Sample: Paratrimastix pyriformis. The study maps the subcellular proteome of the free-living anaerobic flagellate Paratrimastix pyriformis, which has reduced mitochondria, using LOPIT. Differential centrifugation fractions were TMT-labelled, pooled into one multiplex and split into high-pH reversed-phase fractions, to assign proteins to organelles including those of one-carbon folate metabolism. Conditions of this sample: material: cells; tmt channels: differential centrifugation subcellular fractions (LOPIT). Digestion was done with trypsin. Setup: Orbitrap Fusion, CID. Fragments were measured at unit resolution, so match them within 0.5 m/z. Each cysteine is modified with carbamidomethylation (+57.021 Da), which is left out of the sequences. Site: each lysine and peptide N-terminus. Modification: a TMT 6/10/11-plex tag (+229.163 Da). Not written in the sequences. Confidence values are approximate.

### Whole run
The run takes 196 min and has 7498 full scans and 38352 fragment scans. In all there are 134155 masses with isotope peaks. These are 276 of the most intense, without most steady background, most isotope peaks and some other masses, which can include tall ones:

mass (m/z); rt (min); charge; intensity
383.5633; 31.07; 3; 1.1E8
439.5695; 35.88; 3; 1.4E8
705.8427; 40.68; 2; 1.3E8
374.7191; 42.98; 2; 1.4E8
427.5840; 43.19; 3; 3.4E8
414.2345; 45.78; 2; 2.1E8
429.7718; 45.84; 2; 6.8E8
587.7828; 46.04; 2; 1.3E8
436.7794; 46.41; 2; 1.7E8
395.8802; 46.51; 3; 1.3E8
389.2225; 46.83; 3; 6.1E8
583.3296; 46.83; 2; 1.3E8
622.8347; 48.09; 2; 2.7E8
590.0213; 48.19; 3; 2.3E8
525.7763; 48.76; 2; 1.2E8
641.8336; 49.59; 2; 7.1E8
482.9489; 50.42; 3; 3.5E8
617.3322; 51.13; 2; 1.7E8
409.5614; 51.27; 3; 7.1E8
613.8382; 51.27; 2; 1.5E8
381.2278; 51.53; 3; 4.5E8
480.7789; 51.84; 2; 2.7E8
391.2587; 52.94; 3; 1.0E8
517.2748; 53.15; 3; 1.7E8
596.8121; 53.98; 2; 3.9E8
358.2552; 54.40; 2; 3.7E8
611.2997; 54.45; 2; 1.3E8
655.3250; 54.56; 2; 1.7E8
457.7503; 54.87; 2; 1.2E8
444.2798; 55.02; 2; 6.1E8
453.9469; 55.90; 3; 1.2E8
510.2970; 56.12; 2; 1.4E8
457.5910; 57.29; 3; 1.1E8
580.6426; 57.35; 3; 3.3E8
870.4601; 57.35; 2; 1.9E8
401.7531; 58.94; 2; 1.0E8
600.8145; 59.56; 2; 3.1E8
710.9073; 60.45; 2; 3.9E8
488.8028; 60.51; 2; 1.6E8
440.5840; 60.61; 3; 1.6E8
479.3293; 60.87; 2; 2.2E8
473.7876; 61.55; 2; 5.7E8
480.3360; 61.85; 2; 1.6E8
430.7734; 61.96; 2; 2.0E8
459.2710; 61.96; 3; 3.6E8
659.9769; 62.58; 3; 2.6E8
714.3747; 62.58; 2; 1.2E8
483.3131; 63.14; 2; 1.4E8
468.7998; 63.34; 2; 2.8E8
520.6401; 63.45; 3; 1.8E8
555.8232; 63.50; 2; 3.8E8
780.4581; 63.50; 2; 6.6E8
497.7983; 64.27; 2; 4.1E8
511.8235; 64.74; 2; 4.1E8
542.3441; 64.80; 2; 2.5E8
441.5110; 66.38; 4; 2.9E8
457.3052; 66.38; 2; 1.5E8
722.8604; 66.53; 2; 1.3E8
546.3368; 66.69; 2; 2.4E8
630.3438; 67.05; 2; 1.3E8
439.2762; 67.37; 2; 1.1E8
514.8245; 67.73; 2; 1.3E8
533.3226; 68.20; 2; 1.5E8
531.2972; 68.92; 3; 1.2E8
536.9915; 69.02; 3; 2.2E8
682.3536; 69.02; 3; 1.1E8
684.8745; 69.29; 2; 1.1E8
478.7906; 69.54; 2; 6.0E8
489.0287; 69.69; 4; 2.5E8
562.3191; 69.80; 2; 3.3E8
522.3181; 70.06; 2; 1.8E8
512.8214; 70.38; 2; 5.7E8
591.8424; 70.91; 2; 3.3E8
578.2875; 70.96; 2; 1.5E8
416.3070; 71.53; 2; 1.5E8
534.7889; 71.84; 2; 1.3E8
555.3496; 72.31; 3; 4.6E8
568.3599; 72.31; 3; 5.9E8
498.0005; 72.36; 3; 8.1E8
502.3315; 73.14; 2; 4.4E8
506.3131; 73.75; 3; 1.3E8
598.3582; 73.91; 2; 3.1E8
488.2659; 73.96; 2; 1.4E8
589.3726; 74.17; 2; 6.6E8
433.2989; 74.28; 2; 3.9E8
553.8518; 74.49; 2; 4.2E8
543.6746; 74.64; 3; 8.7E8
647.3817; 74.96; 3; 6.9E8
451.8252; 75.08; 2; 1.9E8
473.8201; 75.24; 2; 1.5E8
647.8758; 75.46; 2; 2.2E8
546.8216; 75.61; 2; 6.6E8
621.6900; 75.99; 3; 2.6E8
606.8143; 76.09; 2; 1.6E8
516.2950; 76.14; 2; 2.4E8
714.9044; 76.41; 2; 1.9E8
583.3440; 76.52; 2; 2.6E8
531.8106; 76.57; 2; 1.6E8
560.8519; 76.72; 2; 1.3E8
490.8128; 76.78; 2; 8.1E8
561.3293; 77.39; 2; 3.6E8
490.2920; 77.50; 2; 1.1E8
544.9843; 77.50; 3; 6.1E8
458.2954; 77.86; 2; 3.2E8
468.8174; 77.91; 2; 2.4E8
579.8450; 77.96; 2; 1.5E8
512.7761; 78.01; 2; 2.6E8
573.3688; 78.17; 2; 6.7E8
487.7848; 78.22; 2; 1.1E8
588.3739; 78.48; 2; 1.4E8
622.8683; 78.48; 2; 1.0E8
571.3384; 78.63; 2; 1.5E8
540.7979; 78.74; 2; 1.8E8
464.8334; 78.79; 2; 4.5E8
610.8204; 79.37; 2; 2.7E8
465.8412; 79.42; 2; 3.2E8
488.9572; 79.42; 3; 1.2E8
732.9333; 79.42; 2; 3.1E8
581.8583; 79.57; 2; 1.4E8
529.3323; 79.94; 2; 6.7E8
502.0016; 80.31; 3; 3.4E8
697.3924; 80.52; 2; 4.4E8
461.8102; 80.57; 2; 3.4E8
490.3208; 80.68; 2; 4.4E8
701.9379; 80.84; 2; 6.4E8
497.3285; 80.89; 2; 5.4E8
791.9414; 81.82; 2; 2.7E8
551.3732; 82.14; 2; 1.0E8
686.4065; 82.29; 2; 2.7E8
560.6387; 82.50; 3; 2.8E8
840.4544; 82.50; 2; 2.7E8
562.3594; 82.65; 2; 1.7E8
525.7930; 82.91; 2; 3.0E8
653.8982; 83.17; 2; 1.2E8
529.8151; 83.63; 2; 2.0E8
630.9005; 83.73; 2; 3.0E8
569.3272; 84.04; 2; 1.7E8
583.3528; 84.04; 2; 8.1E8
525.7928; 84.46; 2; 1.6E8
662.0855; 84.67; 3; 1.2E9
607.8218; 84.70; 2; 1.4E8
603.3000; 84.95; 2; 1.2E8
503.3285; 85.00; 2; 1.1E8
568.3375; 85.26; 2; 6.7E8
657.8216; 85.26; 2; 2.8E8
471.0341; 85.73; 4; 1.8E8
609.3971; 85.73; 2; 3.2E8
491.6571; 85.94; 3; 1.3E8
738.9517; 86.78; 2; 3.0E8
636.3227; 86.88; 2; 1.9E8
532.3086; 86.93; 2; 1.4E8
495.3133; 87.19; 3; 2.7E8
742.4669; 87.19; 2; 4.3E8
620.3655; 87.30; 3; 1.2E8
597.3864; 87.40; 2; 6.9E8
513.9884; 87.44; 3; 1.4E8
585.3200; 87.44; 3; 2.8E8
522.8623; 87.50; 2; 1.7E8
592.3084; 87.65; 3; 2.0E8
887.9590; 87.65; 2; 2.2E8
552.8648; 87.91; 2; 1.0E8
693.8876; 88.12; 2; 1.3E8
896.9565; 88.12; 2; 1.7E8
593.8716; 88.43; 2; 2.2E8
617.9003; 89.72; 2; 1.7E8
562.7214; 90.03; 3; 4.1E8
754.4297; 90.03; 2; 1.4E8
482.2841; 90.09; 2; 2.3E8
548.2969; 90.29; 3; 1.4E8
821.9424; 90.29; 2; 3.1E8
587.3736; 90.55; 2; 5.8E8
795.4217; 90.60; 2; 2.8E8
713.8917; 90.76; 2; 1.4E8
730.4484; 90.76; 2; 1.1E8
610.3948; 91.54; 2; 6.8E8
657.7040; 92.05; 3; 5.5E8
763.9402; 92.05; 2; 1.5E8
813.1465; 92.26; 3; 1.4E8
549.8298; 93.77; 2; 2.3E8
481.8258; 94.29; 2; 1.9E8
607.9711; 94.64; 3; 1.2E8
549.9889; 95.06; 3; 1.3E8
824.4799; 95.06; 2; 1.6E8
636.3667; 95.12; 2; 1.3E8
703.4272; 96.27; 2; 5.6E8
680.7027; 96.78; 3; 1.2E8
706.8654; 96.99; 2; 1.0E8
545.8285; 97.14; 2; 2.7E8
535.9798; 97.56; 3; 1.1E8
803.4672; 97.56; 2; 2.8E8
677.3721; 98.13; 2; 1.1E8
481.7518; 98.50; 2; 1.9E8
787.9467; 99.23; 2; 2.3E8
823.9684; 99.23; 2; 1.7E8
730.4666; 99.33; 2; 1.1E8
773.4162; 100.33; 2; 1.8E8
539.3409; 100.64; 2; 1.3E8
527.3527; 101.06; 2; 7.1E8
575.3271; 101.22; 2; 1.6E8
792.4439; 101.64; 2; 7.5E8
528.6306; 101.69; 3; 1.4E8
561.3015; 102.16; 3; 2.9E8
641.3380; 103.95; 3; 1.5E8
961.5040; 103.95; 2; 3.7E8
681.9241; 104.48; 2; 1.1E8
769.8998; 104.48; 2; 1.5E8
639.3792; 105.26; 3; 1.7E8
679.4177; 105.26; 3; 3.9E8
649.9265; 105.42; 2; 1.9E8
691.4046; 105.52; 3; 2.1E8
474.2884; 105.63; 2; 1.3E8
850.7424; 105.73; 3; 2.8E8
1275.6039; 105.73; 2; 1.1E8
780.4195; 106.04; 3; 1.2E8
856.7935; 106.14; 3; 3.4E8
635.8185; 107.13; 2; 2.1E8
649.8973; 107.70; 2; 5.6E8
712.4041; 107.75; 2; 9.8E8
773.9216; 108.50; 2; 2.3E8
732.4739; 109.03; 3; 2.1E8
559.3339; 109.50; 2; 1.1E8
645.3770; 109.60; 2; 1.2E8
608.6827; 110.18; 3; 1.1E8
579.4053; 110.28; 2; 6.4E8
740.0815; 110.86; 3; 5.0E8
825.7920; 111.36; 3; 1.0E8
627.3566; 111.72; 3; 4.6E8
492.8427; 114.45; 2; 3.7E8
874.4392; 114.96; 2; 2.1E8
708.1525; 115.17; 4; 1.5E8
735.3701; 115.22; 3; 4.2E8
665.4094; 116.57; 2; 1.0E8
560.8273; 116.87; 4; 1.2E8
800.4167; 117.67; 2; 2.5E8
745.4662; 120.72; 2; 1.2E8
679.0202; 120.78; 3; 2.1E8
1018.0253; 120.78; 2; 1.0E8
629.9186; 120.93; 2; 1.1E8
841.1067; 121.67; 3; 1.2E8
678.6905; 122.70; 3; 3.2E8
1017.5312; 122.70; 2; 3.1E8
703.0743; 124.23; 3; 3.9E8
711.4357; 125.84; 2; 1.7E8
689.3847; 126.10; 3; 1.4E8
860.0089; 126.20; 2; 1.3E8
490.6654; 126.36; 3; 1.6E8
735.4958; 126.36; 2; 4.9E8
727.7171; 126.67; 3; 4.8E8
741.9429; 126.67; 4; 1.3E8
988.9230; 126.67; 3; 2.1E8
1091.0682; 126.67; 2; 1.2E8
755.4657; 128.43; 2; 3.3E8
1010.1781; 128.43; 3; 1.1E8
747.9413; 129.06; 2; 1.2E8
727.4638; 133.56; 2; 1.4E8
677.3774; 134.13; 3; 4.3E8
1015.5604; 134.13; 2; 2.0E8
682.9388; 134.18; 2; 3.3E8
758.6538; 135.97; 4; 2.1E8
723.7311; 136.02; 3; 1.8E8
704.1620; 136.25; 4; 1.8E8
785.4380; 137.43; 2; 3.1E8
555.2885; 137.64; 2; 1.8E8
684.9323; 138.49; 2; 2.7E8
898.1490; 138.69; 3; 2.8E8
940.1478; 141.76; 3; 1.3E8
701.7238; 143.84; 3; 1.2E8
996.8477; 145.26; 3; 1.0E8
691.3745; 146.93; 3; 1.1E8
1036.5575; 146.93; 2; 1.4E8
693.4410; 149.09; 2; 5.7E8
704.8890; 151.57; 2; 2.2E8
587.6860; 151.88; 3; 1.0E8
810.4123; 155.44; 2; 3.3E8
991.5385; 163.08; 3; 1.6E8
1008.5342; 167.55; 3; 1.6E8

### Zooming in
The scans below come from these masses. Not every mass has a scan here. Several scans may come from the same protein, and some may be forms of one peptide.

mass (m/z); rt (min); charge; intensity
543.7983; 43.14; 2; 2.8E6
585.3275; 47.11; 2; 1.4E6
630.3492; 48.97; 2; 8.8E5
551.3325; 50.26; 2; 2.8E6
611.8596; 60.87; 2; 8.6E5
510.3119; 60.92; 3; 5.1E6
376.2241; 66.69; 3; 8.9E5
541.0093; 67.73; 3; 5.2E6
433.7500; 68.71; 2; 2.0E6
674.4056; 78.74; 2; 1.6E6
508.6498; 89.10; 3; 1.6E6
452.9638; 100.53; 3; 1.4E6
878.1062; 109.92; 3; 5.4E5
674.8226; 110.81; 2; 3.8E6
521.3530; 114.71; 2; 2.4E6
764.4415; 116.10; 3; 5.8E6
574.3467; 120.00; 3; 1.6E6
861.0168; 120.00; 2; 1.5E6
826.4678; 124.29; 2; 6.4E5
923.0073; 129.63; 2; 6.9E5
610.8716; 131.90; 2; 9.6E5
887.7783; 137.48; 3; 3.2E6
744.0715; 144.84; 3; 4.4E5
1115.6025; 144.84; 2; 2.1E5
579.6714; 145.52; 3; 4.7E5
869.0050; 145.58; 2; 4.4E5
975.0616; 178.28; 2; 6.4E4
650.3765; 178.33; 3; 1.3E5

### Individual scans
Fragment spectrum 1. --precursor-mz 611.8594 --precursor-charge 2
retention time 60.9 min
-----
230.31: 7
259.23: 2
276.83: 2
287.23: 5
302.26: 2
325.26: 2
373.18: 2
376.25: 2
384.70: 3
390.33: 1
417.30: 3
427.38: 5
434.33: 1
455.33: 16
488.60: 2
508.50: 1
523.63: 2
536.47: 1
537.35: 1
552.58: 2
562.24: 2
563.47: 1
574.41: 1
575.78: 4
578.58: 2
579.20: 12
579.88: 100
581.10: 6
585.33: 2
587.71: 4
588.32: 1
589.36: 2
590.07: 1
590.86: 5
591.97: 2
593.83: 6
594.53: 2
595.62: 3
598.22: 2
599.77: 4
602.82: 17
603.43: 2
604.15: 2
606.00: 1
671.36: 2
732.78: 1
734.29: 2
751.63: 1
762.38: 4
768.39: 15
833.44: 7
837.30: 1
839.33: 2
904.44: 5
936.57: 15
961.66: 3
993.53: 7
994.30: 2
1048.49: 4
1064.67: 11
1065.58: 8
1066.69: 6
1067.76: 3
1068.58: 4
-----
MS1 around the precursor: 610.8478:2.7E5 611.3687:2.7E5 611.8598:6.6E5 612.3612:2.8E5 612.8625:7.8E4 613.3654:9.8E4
Peaks accounted for:
768.39,y8
384.70,y8^2
936.57,y10
287.23,b1
455.33,b3
762.38,b6
833.44,b7
904.44,b8
961.66,b9
1048.49,b10
373.18,y4-NH3
259.23,a1
427.38,a3
602.82,prec-H2O^2
Plausible peptides:
* GPAPPLAAGSR - 0.99
Source protein: Endonuclease/exonuclease/phosphatase domain-containing protein (PAPYR_6725, A0ABQ8UJ20)

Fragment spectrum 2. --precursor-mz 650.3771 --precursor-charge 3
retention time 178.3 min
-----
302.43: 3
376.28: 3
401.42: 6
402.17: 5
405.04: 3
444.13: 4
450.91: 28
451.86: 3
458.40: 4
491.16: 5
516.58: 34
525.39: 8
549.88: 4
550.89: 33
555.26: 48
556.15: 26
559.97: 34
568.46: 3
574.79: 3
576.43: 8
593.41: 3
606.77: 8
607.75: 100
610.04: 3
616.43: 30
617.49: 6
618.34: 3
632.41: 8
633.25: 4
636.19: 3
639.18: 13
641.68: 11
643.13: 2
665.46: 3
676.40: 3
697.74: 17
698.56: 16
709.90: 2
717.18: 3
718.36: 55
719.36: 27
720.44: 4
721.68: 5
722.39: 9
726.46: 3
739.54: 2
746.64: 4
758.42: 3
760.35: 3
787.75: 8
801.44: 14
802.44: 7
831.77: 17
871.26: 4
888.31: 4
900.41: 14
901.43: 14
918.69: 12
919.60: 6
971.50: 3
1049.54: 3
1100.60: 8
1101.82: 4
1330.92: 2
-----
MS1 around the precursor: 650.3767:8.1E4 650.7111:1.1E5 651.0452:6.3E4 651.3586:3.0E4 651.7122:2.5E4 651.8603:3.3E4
Peaks accounted for:
458.40,y4
555.26,y5
718.36,y6
918.69,y8
1049.54,y9
525.39,y9^2
574.79,y10^2
444.13,b2
801.44,b5
900.41,b6
516.58,b7^2
559.97,b8^2
616.43,b9^2
697.74,b10^2
831.77,b13^2
1100.60,b8-H2O
550.89,b8-H2O^2
607.75,b9-H2O^2
450.91,y8-H2O^2 or b6^2
719.36,y6 13C
802.44,b5 13C
919.60,y8 13C
Plausible peptides:
* VDPLFVMSLYPGLLR - 0.99
Source protein: Vacuolar sorting protein 39/Transforming growth factor beta receptor-associated domain-containing protein (PAPYR_924, A0ABQ8UZT7)

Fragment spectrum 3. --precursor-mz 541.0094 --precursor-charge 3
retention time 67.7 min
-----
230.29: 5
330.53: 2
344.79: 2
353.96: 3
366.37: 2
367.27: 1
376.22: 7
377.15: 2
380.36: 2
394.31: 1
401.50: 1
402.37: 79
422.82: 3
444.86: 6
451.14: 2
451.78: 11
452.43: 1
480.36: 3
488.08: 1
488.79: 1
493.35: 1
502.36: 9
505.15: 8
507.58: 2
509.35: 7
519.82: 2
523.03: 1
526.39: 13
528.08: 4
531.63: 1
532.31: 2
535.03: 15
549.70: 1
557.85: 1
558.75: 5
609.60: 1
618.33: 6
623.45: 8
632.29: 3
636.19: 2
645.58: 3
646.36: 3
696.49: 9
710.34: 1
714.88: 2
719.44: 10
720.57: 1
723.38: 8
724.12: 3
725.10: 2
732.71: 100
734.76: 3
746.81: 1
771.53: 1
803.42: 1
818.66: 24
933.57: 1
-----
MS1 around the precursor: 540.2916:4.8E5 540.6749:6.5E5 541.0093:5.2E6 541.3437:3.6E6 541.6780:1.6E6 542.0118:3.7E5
Peaks accounted for:
376.22,y1
505.15,y2
618.33,y3
719.44,y4
818.66,y5
344.79,b2^2
402.37,b3^2
451.78,b4^2
502.36,b5^2
558.75,b6^2
623.45,b7^2
535.03,prec-H2O^3
377.15,y1 13C
720.57,y4 13C
Plausible peptides:
* TKDVTLEK - 0.99
Source protein: Cilia-and flagella-associated protein 96 (PAPYR_1457, A0ABQ8URP6)

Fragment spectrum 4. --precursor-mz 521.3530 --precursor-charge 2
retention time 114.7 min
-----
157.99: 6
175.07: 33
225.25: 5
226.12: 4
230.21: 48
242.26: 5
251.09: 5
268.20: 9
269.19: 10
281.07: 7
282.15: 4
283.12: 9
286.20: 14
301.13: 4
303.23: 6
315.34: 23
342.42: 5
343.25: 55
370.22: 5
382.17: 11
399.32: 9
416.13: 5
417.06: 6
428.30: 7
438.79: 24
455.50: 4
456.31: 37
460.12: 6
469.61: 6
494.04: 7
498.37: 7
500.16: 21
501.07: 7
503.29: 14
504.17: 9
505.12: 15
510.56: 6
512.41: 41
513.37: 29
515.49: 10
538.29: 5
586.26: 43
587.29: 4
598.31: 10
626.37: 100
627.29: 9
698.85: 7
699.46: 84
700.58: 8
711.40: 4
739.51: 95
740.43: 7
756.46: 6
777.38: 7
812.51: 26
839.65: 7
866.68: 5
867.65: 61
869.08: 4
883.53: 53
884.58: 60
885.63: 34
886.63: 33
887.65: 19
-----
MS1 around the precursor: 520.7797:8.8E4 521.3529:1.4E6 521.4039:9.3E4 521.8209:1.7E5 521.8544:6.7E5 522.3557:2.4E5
Peaks accounted for:
175.07,y1
303.23,y2
416.13,y3
586.26,y5
699.46,y6
343.25,b1
456.31,b2
513.37,b3
626.37,b4
739.51,b5
867.65,b6
157.99,y1-NH3
286.20,y2-NH3
315.34,a1
428.30,a2
512.41,prec-H2O^2
587.29,y5 13C
627.29,b4 13C
700.58,y6 13C
740.43,b5 13C
Plausible peptides:
* LLGLLQR - 0.98
Source protein: Nuclear pore complex protein Nup98-Nup96 (PAPYR_6845, A0ABQ8ULG2)

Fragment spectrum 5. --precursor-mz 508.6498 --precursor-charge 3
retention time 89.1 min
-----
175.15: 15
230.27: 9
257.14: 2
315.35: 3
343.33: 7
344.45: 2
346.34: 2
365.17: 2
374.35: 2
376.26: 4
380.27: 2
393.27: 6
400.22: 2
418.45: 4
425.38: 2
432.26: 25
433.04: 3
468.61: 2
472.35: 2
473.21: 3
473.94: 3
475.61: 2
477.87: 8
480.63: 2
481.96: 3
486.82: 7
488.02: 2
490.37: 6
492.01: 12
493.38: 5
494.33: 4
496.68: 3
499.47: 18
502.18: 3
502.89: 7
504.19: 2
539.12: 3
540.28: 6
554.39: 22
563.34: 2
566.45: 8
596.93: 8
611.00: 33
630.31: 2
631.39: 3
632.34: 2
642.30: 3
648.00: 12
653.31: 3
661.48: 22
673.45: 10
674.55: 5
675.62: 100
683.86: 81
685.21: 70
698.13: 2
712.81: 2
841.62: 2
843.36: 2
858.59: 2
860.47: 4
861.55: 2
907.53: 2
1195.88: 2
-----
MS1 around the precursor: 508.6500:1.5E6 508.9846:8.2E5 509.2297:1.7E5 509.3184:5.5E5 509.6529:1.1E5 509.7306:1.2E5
Peaks accounted for: none made
Plausible peptides: unknown

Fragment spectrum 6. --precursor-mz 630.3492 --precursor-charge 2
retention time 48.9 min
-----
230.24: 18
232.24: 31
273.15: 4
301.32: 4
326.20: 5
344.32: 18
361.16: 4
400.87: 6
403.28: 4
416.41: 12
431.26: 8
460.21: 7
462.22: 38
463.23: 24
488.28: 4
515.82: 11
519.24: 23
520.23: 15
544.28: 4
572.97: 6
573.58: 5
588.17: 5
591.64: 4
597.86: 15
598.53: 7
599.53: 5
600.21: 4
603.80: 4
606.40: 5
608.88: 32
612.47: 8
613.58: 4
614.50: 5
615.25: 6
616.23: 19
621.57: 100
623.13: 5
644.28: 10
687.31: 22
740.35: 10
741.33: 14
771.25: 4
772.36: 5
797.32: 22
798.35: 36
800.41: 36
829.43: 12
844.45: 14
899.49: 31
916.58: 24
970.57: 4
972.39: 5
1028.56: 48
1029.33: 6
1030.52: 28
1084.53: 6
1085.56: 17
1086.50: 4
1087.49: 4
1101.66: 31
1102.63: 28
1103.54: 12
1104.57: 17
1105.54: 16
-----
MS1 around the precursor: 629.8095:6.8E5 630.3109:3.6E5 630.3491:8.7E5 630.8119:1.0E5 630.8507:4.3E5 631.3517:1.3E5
Peaks accounted for:
232.24,y2
361.16,y3
644.28,y6
772.36,y7
829.43,y8
916.58,y9
344.32,b1
431.26,b2
488.28,b3
616.23,b4
687.31,b5
800.41,b6
899.49,b7
1028.56,b8
1085.56,b9
403.28,a2
621.57,prec-H2O^2
1086.50,b9 13C
Plausible peptides:
* NSGQALVEGR - 0.99
Source protein: Endonuclease/exonuclease/phosphatase domain-containing protein (PAPYR_6725, A0ABQ8UJ20)

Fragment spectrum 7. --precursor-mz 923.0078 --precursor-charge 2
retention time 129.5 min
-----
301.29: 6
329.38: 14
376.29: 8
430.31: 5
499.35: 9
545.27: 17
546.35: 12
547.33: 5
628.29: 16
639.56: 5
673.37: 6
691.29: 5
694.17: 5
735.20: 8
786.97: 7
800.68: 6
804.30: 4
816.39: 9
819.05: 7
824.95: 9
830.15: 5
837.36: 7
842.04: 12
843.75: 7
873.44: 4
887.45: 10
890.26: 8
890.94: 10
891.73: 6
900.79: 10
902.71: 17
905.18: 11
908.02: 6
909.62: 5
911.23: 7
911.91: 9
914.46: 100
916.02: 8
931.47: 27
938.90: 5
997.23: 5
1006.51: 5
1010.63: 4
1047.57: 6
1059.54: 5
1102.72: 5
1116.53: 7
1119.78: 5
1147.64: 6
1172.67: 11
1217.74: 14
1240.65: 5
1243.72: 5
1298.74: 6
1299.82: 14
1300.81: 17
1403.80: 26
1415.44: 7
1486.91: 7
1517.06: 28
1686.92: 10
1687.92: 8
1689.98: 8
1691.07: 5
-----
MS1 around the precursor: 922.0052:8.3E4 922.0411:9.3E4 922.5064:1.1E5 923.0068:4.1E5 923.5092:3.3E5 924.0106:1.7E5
Peaks accounted for:
545.27,y4
673.37,y6
914.46,y9
1116.53,y11
1217.74,y12
1403.80,y14
1517.06,y15
329.38,b1
499.35,b3
628.29,b4
816.39,b6
931.47,b7
1059.54,b9
1172.67,b10
1243.72,b11
1300.81,b12
1486.91,b13
301.29,a1
Plausible peptides:
* VLGETSDGALAGWALR - 0.99
Source protein: Uncharacterized protein (PAPYR_5086, A0ABQ8UNF9)

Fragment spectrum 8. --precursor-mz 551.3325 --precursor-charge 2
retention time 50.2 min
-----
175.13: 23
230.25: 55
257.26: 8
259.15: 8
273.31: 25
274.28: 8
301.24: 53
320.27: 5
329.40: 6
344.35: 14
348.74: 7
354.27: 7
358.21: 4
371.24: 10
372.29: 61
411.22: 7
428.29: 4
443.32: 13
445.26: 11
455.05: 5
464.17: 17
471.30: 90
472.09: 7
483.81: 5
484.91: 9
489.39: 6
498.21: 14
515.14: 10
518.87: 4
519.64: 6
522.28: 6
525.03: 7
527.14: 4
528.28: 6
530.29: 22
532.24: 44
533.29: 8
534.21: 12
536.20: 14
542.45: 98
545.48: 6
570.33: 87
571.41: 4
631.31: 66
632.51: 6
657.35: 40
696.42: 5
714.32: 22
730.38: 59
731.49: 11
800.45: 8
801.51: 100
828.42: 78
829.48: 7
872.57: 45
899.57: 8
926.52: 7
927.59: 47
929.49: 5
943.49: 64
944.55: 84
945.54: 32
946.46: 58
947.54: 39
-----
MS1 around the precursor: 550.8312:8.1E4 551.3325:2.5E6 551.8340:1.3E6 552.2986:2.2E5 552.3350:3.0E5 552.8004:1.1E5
Peaks accounted for:
175.13,y1
445.26,y4
532.24,y5
631.31,y6
730.38,y7
801.51,y8
301.24,b1
372.29,b2
471.30,b3
570.33,b4
657.35,b5
714.32,b6
828.42,b7
927.59,b8
371.24,y3-NH3
515.14,y5-NH3
354.27,b2-H2O
696.42,b6-H2O
273.31,a1
344.35,a2
443.32,a3
800.45,a7
899.57,a8
542.45,prec-H2O^2
533.29,y5 13C
571.41,b4 13C
731.49,y7 13C
829.48,b7 13C
Plausible peptides:
* AAVVSGNVR - 0.99
Source protein: Nuclear pore complex protein Nup98-Nup96 (PAPYR_6845, A0ABQ8ULG2)

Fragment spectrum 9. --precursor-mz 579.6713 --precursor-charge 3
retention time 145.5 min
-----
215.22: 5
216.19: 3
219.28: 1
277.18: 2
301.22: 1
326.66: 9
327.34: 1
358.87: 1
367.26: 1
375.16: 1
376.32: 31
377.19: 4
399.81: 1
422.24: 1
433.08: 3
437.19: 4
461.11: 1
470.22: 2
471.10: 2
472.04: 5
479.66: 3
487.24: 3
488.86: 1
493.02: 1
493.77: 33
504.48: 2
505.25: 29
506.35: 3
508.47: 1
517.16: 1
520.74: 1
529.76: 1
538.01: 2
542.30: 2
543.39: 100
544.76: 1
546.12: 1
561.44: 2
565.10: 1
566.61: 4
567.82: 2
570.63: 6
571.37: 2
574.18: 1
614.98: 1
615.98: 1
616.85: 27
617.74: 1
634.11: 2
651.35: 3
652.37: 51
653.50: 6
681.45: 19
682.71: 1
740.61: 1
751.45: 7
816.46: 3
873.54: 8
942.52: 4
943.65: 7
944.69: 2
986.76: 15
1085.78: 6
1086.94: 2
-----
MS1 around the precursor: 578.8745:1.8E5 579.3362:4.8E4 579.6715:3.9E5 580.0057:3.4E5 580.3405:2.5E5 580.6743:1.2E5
Peaks accounted for:
376.32,y1
505.25,y2
652.37,y3
326.66,y3^2
751.45,y4
433.08,y5^2
816.46,b5
873.54,b6
437.19,b6^2
986.76,b7
493.77,b7^2
1085.78,b8
543.39,b8^2
681.45,b10^2
616.85,b9^2 or y9-H2O^2
377.19,y1 13C
506.35,y2 13C
653.50,y3 13C
1086.94,b8 13C
Plausible peptides:
* AWESLGLVFEK - 0.99
Source protein: Tetratricopeptide repeat protein 21B (PAPYR_7766, A0ABQ8UCD6)

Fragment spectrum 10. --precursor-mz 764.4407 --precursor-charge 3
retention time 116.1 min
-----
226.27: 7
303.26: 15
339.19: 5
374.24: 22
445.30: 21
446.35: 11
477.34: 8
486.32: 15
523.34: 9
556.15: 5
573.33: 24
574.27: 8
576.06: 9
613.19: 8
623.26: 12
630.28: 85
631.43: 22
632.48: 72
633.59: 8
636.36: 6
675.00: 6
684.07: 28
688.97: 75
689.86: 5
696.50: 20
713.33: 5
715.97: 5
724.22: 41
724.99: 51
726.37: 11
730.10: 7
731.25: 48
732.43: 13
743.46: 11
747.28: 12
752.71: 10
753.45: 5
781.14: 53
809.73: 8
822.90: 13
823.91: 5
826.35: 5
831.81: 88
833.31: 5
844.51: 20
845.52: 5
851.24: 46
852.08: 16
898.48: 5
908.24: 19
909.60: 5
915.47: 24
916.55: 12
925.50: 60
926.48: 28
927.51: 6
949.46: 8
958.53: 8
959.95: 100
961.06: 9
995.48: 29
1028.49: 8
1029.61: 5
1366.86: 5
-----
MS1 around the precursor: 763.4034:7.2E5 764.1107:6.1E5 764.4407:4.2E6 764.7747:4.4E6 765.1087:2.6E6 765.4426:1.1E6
Peaks accounted for:
303.26,y2
374.24,y3
445.30,y4
573.33,y5
630.28,y6
731.25,y7
844.51,y8
915.47,y9
1028.49,y10
1366.86,y13
684.07,y13^2
486.32,b4
696.50,b6
925.50,b8
576.06,b10^2
632.48,b11^2
688.97,b12^2
724.22,b13^2
781.14,b14^2
831.81,b15^2
959.95,b18^2
995.48,b19^2
613.19,y6-NH3
713.33,y7-H2O
826.35,y8-H2O
898.48,y9-NH3
675.00,y13-H2O^2
958.53,y19-H2O^2
851.24,b16-H2O^2
574.27,y5 13C
631.43,y6 13C
732.43,y7 13C
845.52,y8 13C
916.55,y9 13C
926.48,b8 13C
1029.61,y10 13C
Plausible peptides:
* AGGAPITQPQILALTGQAAQR - 0.99
Source protein: Exosome complex component RRP45B (PAPYR_1897, A0ABQ8URL1)

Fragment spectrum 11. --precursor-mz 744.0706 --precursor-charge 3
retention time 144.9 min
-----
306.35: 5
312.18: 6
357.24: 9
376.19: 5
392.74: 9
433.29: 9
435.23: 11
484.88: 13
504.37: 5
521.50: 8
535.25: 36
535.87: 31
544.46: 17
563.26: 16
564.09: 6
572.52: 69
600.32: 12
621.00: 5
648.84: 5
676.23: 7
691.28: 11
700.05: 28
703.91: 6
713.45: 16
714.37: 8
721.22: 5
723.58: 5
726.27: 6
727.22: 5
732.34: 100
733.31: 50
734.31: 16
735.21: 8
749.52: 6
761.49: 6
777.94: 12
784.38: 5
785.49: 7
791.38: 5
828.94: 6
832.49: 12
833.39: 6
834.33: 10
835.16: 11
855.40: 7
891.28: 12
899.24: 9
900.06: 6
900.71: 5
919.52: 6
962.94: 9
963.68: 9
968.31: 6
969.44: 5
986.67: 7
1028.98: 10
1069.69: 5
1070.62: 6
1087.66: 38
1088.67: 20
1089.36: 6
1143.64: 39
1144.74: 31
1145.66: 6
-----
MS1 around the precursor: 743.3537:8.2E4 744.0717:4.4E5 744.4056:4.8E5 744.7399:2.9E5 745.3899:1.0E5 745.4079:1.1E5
Peaks accounted for:
435.23,y3
563.26,y4
832.49,y7
1143.64,y10
572.52,y10^2
600.32,b4
713.45,b5
357.24,b5^2
784.38,b6
392.74,b6^2
986.67,b8
1087.66,b9
544.46,b9^2
700.05,b12^2
749.52,b13^2
777.94,b14^2
834.33,b15^2
962.94,b17^2
1028.98,b18^2
535.25,b9-H2O^2
564.09,y4 13C
714.37,b5 13C
833.39,y7 13C
1088.67,b9 13C
1144.74,y10 13C
Plausible peptides:
* LGSLIADSTPDVVGLQEMR - 0.99
Source protein: Endonuclease/exonuclease/phosphatase domain-containing protein (PAPYR_6725, A0ABQ8UJ20)

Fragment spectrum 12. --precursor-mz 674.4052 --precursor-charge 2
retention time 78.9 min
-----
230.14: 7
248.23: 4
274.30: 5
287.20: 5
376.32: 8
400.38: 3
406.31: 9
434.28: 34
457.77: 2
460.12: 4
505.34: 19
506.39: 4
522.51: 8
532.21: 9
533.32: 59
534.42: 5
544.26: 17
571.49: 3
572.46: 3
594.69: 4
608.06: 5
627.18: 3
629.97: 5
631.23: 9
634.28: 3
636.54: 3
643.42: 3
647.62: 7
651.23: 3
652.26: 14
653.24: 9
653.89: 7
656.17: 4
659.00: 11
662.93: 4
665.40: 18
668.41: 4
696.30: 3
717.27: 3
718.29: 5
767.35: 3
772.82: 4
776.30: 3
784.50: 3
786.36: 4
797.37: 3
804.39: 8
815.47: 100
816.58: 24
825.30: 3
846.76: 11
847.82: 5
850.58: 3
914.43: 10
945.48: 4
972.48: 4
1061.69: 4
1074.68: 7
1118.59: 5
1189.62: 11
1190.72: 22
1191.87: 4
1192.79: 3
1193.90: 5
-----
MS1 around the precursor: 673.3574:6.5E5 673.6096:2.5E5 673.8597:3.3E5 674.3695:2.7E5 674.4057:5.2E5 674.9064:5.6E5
Peaks accounted for:
376.32,y1
544.26,y3
631.23,y4
718.29,y5
815.47,y6
914.43,y7
457.77,y7^2
1061.69,y8
287.20,b1
434.28,b2
533.32,b3
717.27,b5
804.39,b6
972.48,b8
797.37,y6-H2O
786.36,b6-H2O
406.31,a2
505.34,a3
665.40,prec-H2O^2
534.42,b3 13C
816.58,y6 13C
Plausible peptides:
* GFVPSSPAK - 0.99
Source protein: Cilia-and flagella-associated protein 96 (PAPYR_1457, A0ABQ8URP6)

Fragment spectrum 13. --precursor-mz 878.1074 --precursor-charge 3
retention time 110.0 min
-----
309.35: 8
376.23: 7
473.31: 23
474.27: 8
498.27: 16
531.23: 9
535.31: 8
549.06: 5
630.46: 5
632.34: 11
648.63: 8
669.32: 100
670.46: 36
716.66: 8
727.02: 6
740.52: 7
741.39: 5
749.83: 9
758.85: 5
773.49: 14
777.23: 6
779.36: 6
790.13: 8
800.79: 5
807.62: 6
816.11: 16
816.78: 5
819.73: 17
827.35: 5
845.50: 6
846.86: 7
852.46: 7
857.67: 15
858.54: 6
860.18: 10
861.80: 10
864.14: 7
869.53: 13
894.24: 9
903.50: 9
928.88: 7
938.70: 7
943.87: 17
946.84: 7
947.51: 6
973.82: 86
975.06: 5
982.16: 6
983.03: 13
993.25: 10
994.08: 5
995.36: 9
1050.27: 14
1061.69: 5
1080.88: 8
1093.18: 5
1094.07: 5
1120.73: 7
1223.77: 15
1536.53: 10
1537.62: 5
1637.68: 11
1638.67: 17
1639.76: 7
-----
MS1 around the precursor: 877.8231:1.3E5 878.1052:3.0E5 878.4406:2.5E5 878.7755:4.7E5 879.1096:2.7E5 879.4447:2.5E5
Peaks accounted for:
376.23,y1
473.31,y2
669.32,y4
740.52,y5
827.35,y6
995.36,y8
498.27,y8^2
790.13,b5
1536.53,b11
1637.68,b12
819.73,b12^2
903.50,b14^2
946.84,b15^2
894.24,b14-H2O^2
973.82,b16-H2O^2
474.27,y2 13C
670.46,y4 13C
1537.62,b11 13C
Plausible peptides:
* FGLNEDEEDEETPASAPVPK - 0.90
Source protein: Nuclear pore complex protein Nup98-Nup96 (PAPYR_6845, A0ABQ8ULG2)

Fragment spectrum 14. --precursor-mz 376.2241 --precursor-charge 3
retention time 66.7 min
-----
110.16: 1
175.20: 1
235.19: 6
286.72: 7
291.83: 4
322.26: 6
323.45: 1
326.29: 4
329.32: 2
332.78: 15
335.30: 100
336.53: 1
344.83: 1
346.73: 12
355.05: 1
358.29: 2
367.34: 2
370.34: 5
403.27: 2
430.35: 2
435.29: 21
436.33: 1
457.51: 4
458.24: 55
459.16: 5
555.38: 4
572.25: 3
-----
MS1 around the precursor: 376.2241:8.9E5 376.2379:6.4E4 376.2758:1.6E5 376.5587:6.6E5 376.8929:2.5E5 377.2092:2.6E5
Peaks accounted for:
322.26,y2
435.29,y3
572.25,y4
286.72,y4^2
335.30,y5^2
329.32,b1
458.24,b2
555.38,b3
346.73,b4^2
430.35,a2
370.34,prec-H2O^3
436.33,y3 13C
459.16,b2 13C
Plausible peptides:
* VEPHLFR - 0.99
Source protein: Endonuclease/exonuclease/phosphatase domain-containing protein (PAPYR_6725, A0ABQ8UJ20)

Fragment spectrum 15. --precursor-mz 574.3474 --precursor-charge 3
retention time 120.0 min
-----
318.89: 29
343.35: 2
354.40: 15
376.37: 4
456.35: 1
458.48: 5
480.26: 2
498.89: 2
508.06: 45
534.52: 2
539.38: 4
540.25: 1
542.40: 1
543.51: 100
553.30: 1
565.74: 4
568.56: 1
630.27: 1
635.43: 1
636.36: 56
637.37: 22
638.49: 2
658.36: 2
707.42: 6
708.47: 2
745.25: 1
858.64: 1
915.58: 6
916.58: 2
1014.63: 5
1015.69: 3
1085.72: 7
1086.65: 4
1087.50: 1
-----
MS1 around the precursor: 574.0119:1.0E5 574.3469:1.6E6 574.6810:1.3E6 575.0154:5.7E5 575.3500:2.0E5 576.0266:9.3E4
Peaks accounted for:
376.37,y1
539.38,y2
636.36,y3
318.89,y3^2
707.42,y4
354.40,y4^2
858.64,b6
915.58,b7
458.48,b7^2
1014.63,b8
508.06,b8^2
1085.72,b9
534.52,b9-H2O^2
543.51,b3 or b9^2
540.25,y2 13C
637.37,y3 13C
708.47,y4 13C
916.58,b7 13C
1015.69,b8 13C
1086.65,b9 13C
Plausible peptides:
* ILSDSLGVAPYK - 0.99
Source protein: Nuclear pore complex protein Nup98-Nup96 (PAPYR_6845, A0ABQ8ULG2)

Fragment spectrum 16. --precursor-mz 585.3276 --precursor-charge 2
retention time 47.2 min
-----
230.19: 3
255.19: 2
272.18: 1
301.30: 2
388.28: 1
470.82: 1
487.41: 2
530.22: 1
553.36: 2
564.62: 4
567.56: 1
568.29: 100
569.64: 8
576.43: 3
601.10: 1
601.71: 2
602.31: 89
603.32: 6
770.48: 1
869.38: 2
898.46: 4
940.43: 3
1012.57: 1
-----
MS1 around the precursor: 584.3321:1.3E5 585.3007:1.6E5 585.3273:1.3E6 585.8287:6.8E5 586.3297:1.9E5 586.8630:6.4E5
Peaks accounted for:
272.18,y2
568.29,y5
869.38,y8
602.31,b4
770.48,b6
898.46,b7
576.43,prec-H2O^2
603.32,b4 13C
Plausible peptides:
* ASVDPAQPR - 0.99
Source protein: Nuclear pore complex protein Nup98-Nup96 (PAPYR_6845, A0ABQ8ULG2)

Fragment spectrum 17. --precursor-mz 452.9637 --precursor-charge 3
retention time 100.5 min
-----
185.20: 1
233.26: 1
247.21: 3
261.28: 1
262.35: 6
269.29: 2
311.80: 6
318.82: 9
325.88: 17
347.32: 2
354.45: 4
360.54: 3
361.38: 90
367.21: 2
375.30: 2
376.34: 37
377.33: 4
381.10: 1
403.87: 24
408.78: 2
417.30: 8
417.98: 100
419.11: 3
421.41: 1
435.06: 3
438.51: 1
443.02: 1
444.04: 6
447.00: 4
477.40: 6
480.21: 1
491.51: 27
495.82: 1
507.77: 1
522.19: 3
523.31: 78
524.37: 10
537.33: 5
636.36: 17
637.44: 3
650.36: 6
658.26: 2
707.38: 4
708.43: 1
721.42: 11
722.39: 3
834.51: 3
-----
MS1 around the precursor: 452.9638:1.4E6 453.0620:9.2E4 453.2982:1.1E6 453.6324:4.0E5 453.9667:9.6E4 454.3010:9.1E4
Peaks accounted for:
376.34,y1
523.31,y2
636.36,y3
318.82,y3^2
707.38,y4
354.45,y4^2
367.21,b1
537.33,b3
269.29,b3^2
650.36,b4
325.88,b4^2
721.42,b5
361.38,b5^2
834.51,b6
417.98,b6^2
491.51,b7^2
377.33,y1 13C
524.37,y2 13C
637.44,y3 13C
708.43,y4 13C
722.39,b5 13C
Plausible peptides:
* HLGLALFK - 0.99
Source protein: Vacuolar sorting protein 39/Transforming growth factor beta receptor-associated domain-containing protein (PAPYR_924, A0ABQ8UZT7)

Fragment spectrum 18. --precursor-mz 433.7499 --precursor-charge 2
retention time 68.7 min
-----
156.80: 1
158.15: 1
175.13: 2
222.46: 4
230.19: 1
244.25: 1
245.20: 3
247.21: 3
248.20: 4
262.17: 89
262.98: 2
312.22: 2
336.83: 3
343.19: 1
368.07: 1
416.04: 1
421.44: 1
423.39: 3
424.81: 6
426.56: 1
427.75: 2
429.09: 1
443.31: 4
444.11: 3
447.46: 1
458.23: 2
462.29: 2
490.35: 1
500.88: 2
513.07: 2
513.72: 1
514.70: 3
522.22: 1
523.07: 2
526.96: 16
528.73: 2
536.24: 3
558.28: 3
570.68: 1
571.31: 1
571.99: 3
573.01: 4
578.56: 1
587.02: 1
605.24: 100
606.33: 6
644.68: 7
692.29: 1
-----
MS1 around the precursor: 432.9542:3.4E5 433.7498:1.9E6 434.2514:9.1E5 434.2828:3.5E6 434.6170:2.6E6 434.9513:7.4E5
Peaks accounted for: none made
Plausible peptides: unassigned

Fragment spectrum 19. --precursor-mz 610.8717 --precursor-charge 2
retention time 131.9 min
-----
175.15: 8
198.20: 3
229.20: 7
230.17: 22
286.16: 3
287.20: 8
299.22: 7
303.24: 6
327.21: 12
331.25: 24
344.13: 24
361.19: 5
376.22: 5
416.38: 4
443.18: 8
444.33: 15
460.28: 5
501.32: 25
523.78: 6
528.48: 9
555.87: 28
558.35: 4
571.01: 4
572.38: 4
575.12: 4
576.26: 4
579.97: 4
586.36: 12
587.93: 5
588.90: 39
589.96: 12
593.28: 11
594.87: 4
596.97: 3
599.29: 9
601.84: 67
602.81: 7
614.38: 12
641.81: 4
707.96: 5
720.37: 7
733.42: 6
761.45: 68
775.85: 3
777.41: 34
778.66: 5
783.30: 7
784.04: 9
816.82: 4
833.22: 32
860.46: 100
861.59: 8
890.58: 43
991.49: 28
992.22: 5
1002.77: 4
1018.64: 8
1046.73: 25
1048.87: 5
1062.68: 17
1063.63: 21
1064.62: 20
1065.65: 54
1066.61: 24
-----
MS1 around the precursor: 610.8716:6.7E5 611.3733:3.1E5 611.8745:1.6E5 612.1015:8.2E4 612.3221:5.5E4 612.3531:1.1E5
Peaks accounted for:
175.15,y1
361.19,y2
460.28,y3
720.37,y5
777.41,y6
890.58,y7
331.25,b1
444.33,b2
501.32,b3
614.38,b4
761.45,b5
860.46,b6
1046.73,b7
344.13,y2-NH3
443.18,y3-NH3
303.24,a1
416.38,a2
1018.64,a7
601.84,prec-H2O^2
861.59,b6 13C
Plausible peptides:
* TLGLFVWR - 0.99
Source protein: Vacuolar sorting protein 39/Transforming growth factor beta receptor-associated domain-containing protein (PAPYR_924, A0ABQ8UZT7)

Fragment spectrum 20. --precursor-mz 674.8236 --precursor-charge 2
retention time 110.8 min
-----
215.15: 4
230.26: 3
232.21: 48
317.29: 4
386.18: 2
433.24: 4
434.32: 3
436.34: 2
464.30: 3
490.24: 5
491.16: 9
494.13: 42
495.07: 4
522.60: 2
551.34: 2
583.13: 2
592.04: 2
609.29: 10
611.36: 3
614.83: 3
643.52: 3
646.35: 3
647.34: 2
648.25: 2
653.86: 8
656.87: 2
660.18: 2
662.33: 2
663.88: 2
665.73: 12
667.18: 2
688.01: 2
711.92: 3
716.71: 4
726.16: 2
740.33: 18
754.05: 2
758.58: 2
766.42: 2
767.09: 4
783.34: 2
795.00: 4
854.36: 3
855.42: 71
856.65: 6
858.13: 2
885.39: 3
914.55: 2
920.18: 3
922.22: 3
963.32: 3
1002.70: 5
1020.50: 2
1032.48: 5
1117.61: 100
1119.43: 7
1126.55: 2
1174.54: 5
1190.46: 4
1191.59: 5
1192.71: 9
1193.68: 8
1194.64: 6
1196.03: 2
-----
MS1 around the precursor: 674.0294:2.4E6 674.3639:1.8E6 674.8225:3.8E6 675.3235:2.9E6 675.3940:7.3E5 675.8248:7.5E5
Peaks accounted for:
232.21,y2
494.13,y4
609.29,y5
885.39,y7
1032.48,y8
317.29,b1
464.30,b2
611.36,b3
740.33,b4
855.42,b5
1117.61,b7
1174.54,b8
215.15,y2-NH3
436.34,a2
665.73,prec-H2O^2
495.07,y4 13C
Plausible peptides:
* SFFEDFDGR - 0.99
Source protein: Vacuolar sorting protein 39/Transforming growth factor beta receptor-associated domain-containing protein (PAPYR_924, A0ABQ8UZT7)

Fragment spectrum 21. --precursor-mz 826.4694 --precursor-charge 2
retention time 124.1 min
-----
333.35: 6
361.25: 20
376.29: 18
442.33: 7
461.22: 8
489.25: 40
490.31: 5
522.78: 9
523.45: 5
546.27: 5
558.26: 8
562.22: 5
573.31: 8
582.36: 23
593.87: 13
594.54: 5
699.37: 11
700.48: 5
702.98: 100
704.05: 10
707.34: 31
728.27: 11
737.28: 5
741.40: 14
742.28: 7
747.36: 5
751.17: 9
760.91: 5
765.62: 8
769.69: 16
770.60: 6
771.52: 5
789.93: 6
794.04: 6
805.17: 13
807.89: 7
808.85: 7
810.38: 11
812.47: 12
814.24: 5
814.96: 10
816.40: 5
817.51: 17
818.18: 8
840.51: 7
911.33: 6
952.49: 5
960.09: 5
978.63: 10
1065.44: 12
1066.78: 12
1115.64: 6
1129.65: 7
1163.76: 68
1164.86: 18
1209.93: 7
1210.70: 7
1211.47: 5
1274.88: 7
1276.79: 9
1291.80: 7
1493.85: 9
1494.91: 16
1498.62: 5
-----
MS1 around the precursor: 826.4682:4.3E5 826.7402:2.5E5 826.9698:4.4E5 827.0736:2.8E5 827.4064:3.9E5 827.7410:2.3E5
Peaks accounted for:
376.29,y1
523.45,y2
594.54,y3
741.40,y4
840.51,y5
1066.78,y7
1163.76,y8
582.36,y8^2
1291.80,y9
361.25,b1
489.25,b2
812.47,b5
1129.65,b8
1276.79,b9
952.49,y6-NH3
1274.88,y9-NH3
333.35,a1
461.22,a2
558.26,a3
817.51,prec-H2O^2
490.31,b2 13C
742.28,y4 13C
1164.86,y8 13C
Plausible peptides:
* MQPPEVFAFK - 0.99
Source protein: PRA1 family protein (PAPYR_5390, A0ABQ8UI05)

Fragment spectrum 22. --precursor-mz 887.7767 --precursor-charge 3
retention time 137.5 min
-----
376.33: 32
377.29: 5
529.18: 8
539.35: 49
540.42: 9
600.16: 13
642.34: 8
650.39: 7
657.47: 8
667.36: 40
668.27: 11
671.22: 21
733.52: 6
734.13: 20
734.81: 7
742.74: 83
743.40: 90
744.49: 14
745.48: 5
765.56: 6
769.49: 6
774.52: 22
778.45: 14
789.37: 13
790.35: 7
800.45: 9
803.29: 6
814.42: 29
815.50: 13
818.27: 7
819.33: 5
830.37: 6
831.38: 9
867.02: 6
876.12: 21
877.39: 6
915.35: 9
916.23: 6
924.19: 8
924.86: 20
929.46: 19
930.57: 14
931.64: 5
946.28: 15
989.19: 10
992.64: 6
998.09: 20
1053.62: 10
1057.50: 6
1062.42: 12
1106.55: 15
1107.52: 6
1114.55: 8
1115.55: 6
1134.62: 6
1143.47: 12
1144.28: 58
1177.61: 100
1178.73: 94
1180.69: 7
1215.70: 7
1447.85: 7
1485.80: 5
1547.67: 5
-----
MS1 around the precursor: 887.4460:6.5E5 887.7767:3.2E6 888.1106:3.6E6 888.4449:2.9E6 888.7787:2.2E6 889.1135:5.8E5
Peaks accounted for:
376.33,y1
539.35,y2
667.36,y3
814.42,y4
1057.50,y7
1114.55,y8
1215.70,y9
742.74,y12^2
778.45,y13^2
642.34,b4
789.37,b5
1106.55,b8
1177.61,b9
1547.67,b13
774.52,b13^2
831.38,b15^2
924.86,b17^2
998.09,b18^2
1062.42,b19^2
1143.47,b20^2
650.39,y3-NH3
769.49,y13-H2O^2
765.56,b13-H2O^2
915.35,b17-H2O^2
989.19,b18-H2O^2
1134.62,b20-H2O^2
377.29,y1 13C
540.42,y2 13C
668.27,y3 13C
790.35,b5 13C
815.50,y4 13C
1107.52,b8 13C
1115.55,y8 13C
1178.73,b9 13C
Plausible peptides:
* LGEIFSDDAPGDTGGDAFQYK - 0.98
Source protein: peptidylprolyl isomerase (PAPYR_10369, A0ABQ8UDE8)

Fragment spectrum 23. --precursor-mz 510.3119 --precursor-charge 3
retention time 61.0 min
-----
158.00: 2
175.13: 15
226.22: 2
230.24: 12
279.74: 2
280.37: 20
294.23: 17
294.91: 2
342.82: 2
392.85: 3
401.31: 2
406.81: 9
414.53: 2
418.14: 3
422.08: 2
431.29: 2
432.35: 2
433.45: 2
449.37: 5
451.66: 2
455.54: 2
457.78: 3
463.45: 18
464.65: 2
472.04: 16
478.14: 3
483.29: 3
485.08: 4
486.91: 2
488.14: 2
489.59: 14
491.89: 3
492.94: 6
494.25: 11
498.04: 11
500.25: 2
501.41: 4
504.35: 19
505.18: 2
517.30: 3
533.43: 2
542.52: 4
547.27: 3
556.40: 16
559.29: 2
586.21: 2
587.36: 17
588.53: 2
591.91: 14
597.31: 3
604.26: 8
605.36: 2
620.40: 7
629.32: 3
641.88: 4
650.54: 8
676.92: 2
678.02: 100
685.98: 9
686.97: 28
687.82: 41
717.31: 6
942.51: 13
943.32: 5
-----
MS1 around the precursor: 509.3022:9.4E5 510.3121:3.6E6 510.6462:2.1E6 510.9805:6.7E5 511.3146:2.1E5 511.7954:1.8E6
Peaks accounted for:
175.13,y1
418.14,y4
517.30,y5
604.26,y6
717.31,y7
942.51,y9
472.04,y9^2
587.36,b1
406.81,b3^2
556.40,b6^2
591.91,b7^2
620.40,b8^2
678.02,b9^2
500.25,y5-NH3
498.04,b5-H2O^2
294.23,b1^2 or y6-NH3^2
463.45,b4^2 or y9-NH3^2
504.35,prec-H2O^3
588.53,b1 13C
605.36,y6 13C
943.32,y9 13C
Plausible peptides:
* KPQLSVAGDR - 0.99
Source protein: Exosome complex component RRP45B (PAPYR_1897, A0ABQ8URL1)

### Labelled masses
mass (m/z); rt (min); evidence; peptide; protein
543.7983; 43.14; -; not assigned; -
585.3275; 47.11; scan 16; ASVDPAQPR; Nuclear pore complex protein Nup98-Nup96 (A0ABQ8ULG2)
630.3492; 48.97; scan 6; NSGQALVEGR; Endonuclease/exonuclease/phosphatase domain-containing protein (A0ABQ8UJ20)
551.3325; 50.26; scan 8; AAVVSGNVR; Nuclear pore complex protein Nup98-Nup96 (A0ABQ8ULG2)
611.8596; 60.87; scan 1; GPAPPLAAGSR; Endonuclease/exonuclease/phosphatase domain-containing protein (A0ABQ8UJ20)
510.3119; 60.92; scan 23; KPQLSVAGDR; Exosome complex component RRP45B (A0ABQ8URL1)
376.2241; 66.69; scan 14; VEPHLFR; Endonuclease/exonuclease/phosphatase domain-containing protein (A0ABQ8UJ20)
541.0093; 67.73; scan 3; TKDVTLEK; Cilia-and flagella-associated protein 96 (A0ABQ8URP6)
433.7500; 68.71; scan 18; not assigned; -
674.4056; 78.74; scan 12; GFVPSSPAK; Cilia-and flagella-associated protein 96 (A0ABQ8URP6)
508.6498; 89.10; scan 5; not assigned; -
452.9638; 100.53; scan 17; HLGLALFK; Vacuolar sorting protein 39/Transforming growth factor beta receptor-associated domain-containing protein (A0ABQ8UZT7)
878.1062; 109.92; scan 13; FGLNEDEEDEETPASAPVPK; Nuclear pore complex protein Nup98-Nup96 (A0ABQ8ULG2)
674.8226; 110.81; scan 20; SFFEDFDGR; Vacuolar sorting protein 39/Transforming growth factor beta receptor-associated domain-containing protein (A0ABQ8UZT7)
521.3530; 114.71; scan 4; LLGLLQR; Nuclear pore complex protein Nup98-Nup96 (A0ABQ8ULG2)
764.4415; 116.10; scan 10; AGGAPITQPQILALTGQAAQR; Exosome complex component RRP45B (A0ABQ8URL1)
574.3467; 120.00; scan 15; ILSDSLGVAPYK; Nuclear pore complex protein Nup98-Nup96 (A0ABQ8ULG2)
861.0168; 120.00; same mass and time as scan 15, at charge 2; ILSDSLGVAPYK; Nuclear pore complex protein Nup98-Nup96 (A0ABQ8ULG2)
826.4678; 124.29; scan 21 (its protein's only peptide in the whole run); MQPPEVFAFK; PRA1 family protein (A0ABQ8UI05) (rests on one peptide)
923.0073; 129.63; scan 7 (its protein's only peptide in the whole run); VLGETSDGALAGWALR; Uncharacterized protein (A0ABQ8UNF9) (rests on one peptide)
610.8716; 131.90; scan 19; TLGLFVWR; Vacuolar sorting protein 39/Transforming growth factor beta receptor-associated domain-containing protein (A0ABQ8UZT7)
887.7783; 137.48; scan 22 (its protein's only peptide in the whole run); LGEIFSDDAPGDTGGDAFQYK; peptidylprolyl isomerase (A0ABQ8UDE8) (rests on one peptide)
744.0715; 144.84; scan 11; LGSLIADSTPDVVGLQEMR; Endonuclease/exonuclease/phosphatase domain-containing protein (A0ABQ8UJ20)
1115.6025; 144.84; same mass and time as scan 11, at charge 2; LGSLIADSTPDVVGLQEMR; Endonuclease/exonuclease/phosphatase domain-containing protein (A0ABQ8UJ20)
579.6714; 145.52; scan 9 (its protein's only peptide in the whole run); AWESLGLVFEK; Tetratricopeptide repeat protein 21B (A0ABQ8UCD6) (rests on one peptide)
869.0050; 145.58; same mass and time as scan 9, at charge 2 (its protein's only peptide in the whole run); AWESLGLVFEK; Tetratricopeptide repeat protein 21B (A0ABQ8UCD6) (rests on one peptide)
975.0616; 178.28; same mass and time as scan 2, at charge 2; VDPLFVMSLYPGLLR; Vacuolar sorting protein 39/Transforming growth factor beta receptor-associated domain-containing protein (A0ABQ8UZT7)
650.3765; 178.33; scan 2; VDPLFVMSLYPGLLR; Vacuolar sorting protein 39/Transforming growth factor beta receptor-associated domain-containing protein (A0ABQ8UZT7)

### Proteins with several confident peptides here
- Scans 1, 6, 11 and 14: 4 peptides of Endonuclease/exonuclease/phosphatase domain-containing protein (PAPYR_6725, A0ABQ8UJ20). These scans cover residues 94-103, 215-233, 467-473 and 679-689 of its 732 residues.
- Scans 2, 17, 19 and 20: 4 peptides of Vacuolar sorting protein 39/Transforming growth factor beta receptor-associated domain-containing protein (PAPYR_924, A0ABQ8UZT7). These scans cover residues 345-352, 425-433, 668-675 and 691-705 of its 1040 residues.
- Scans 3 and 12: 2 peptides of Cilia-and flagella-associated protein 96 (PAPYR_1457, A0ABQ8URP6). These scans cover residues 58-65 and 147-155 of its 295 residues.
- Scans 4, 8, 13, 15 and 16: 5 peptides of Nuclear pore complex protein Nup98-Nup96 (PAPYR_6845, A0ABQ8ULG2). These scans cover residues 1374-1393, 1888-1896, 2107-2115, 2292-2303 and 2556-2562 of its 2661 residues.
- Scans 10 and 23: 2 peptides of Exosome complex component RRP45B (PAPYR_1897, A0ABQ8URL1). These scans cover residues 152-161 and 227-247 of its 376 residues.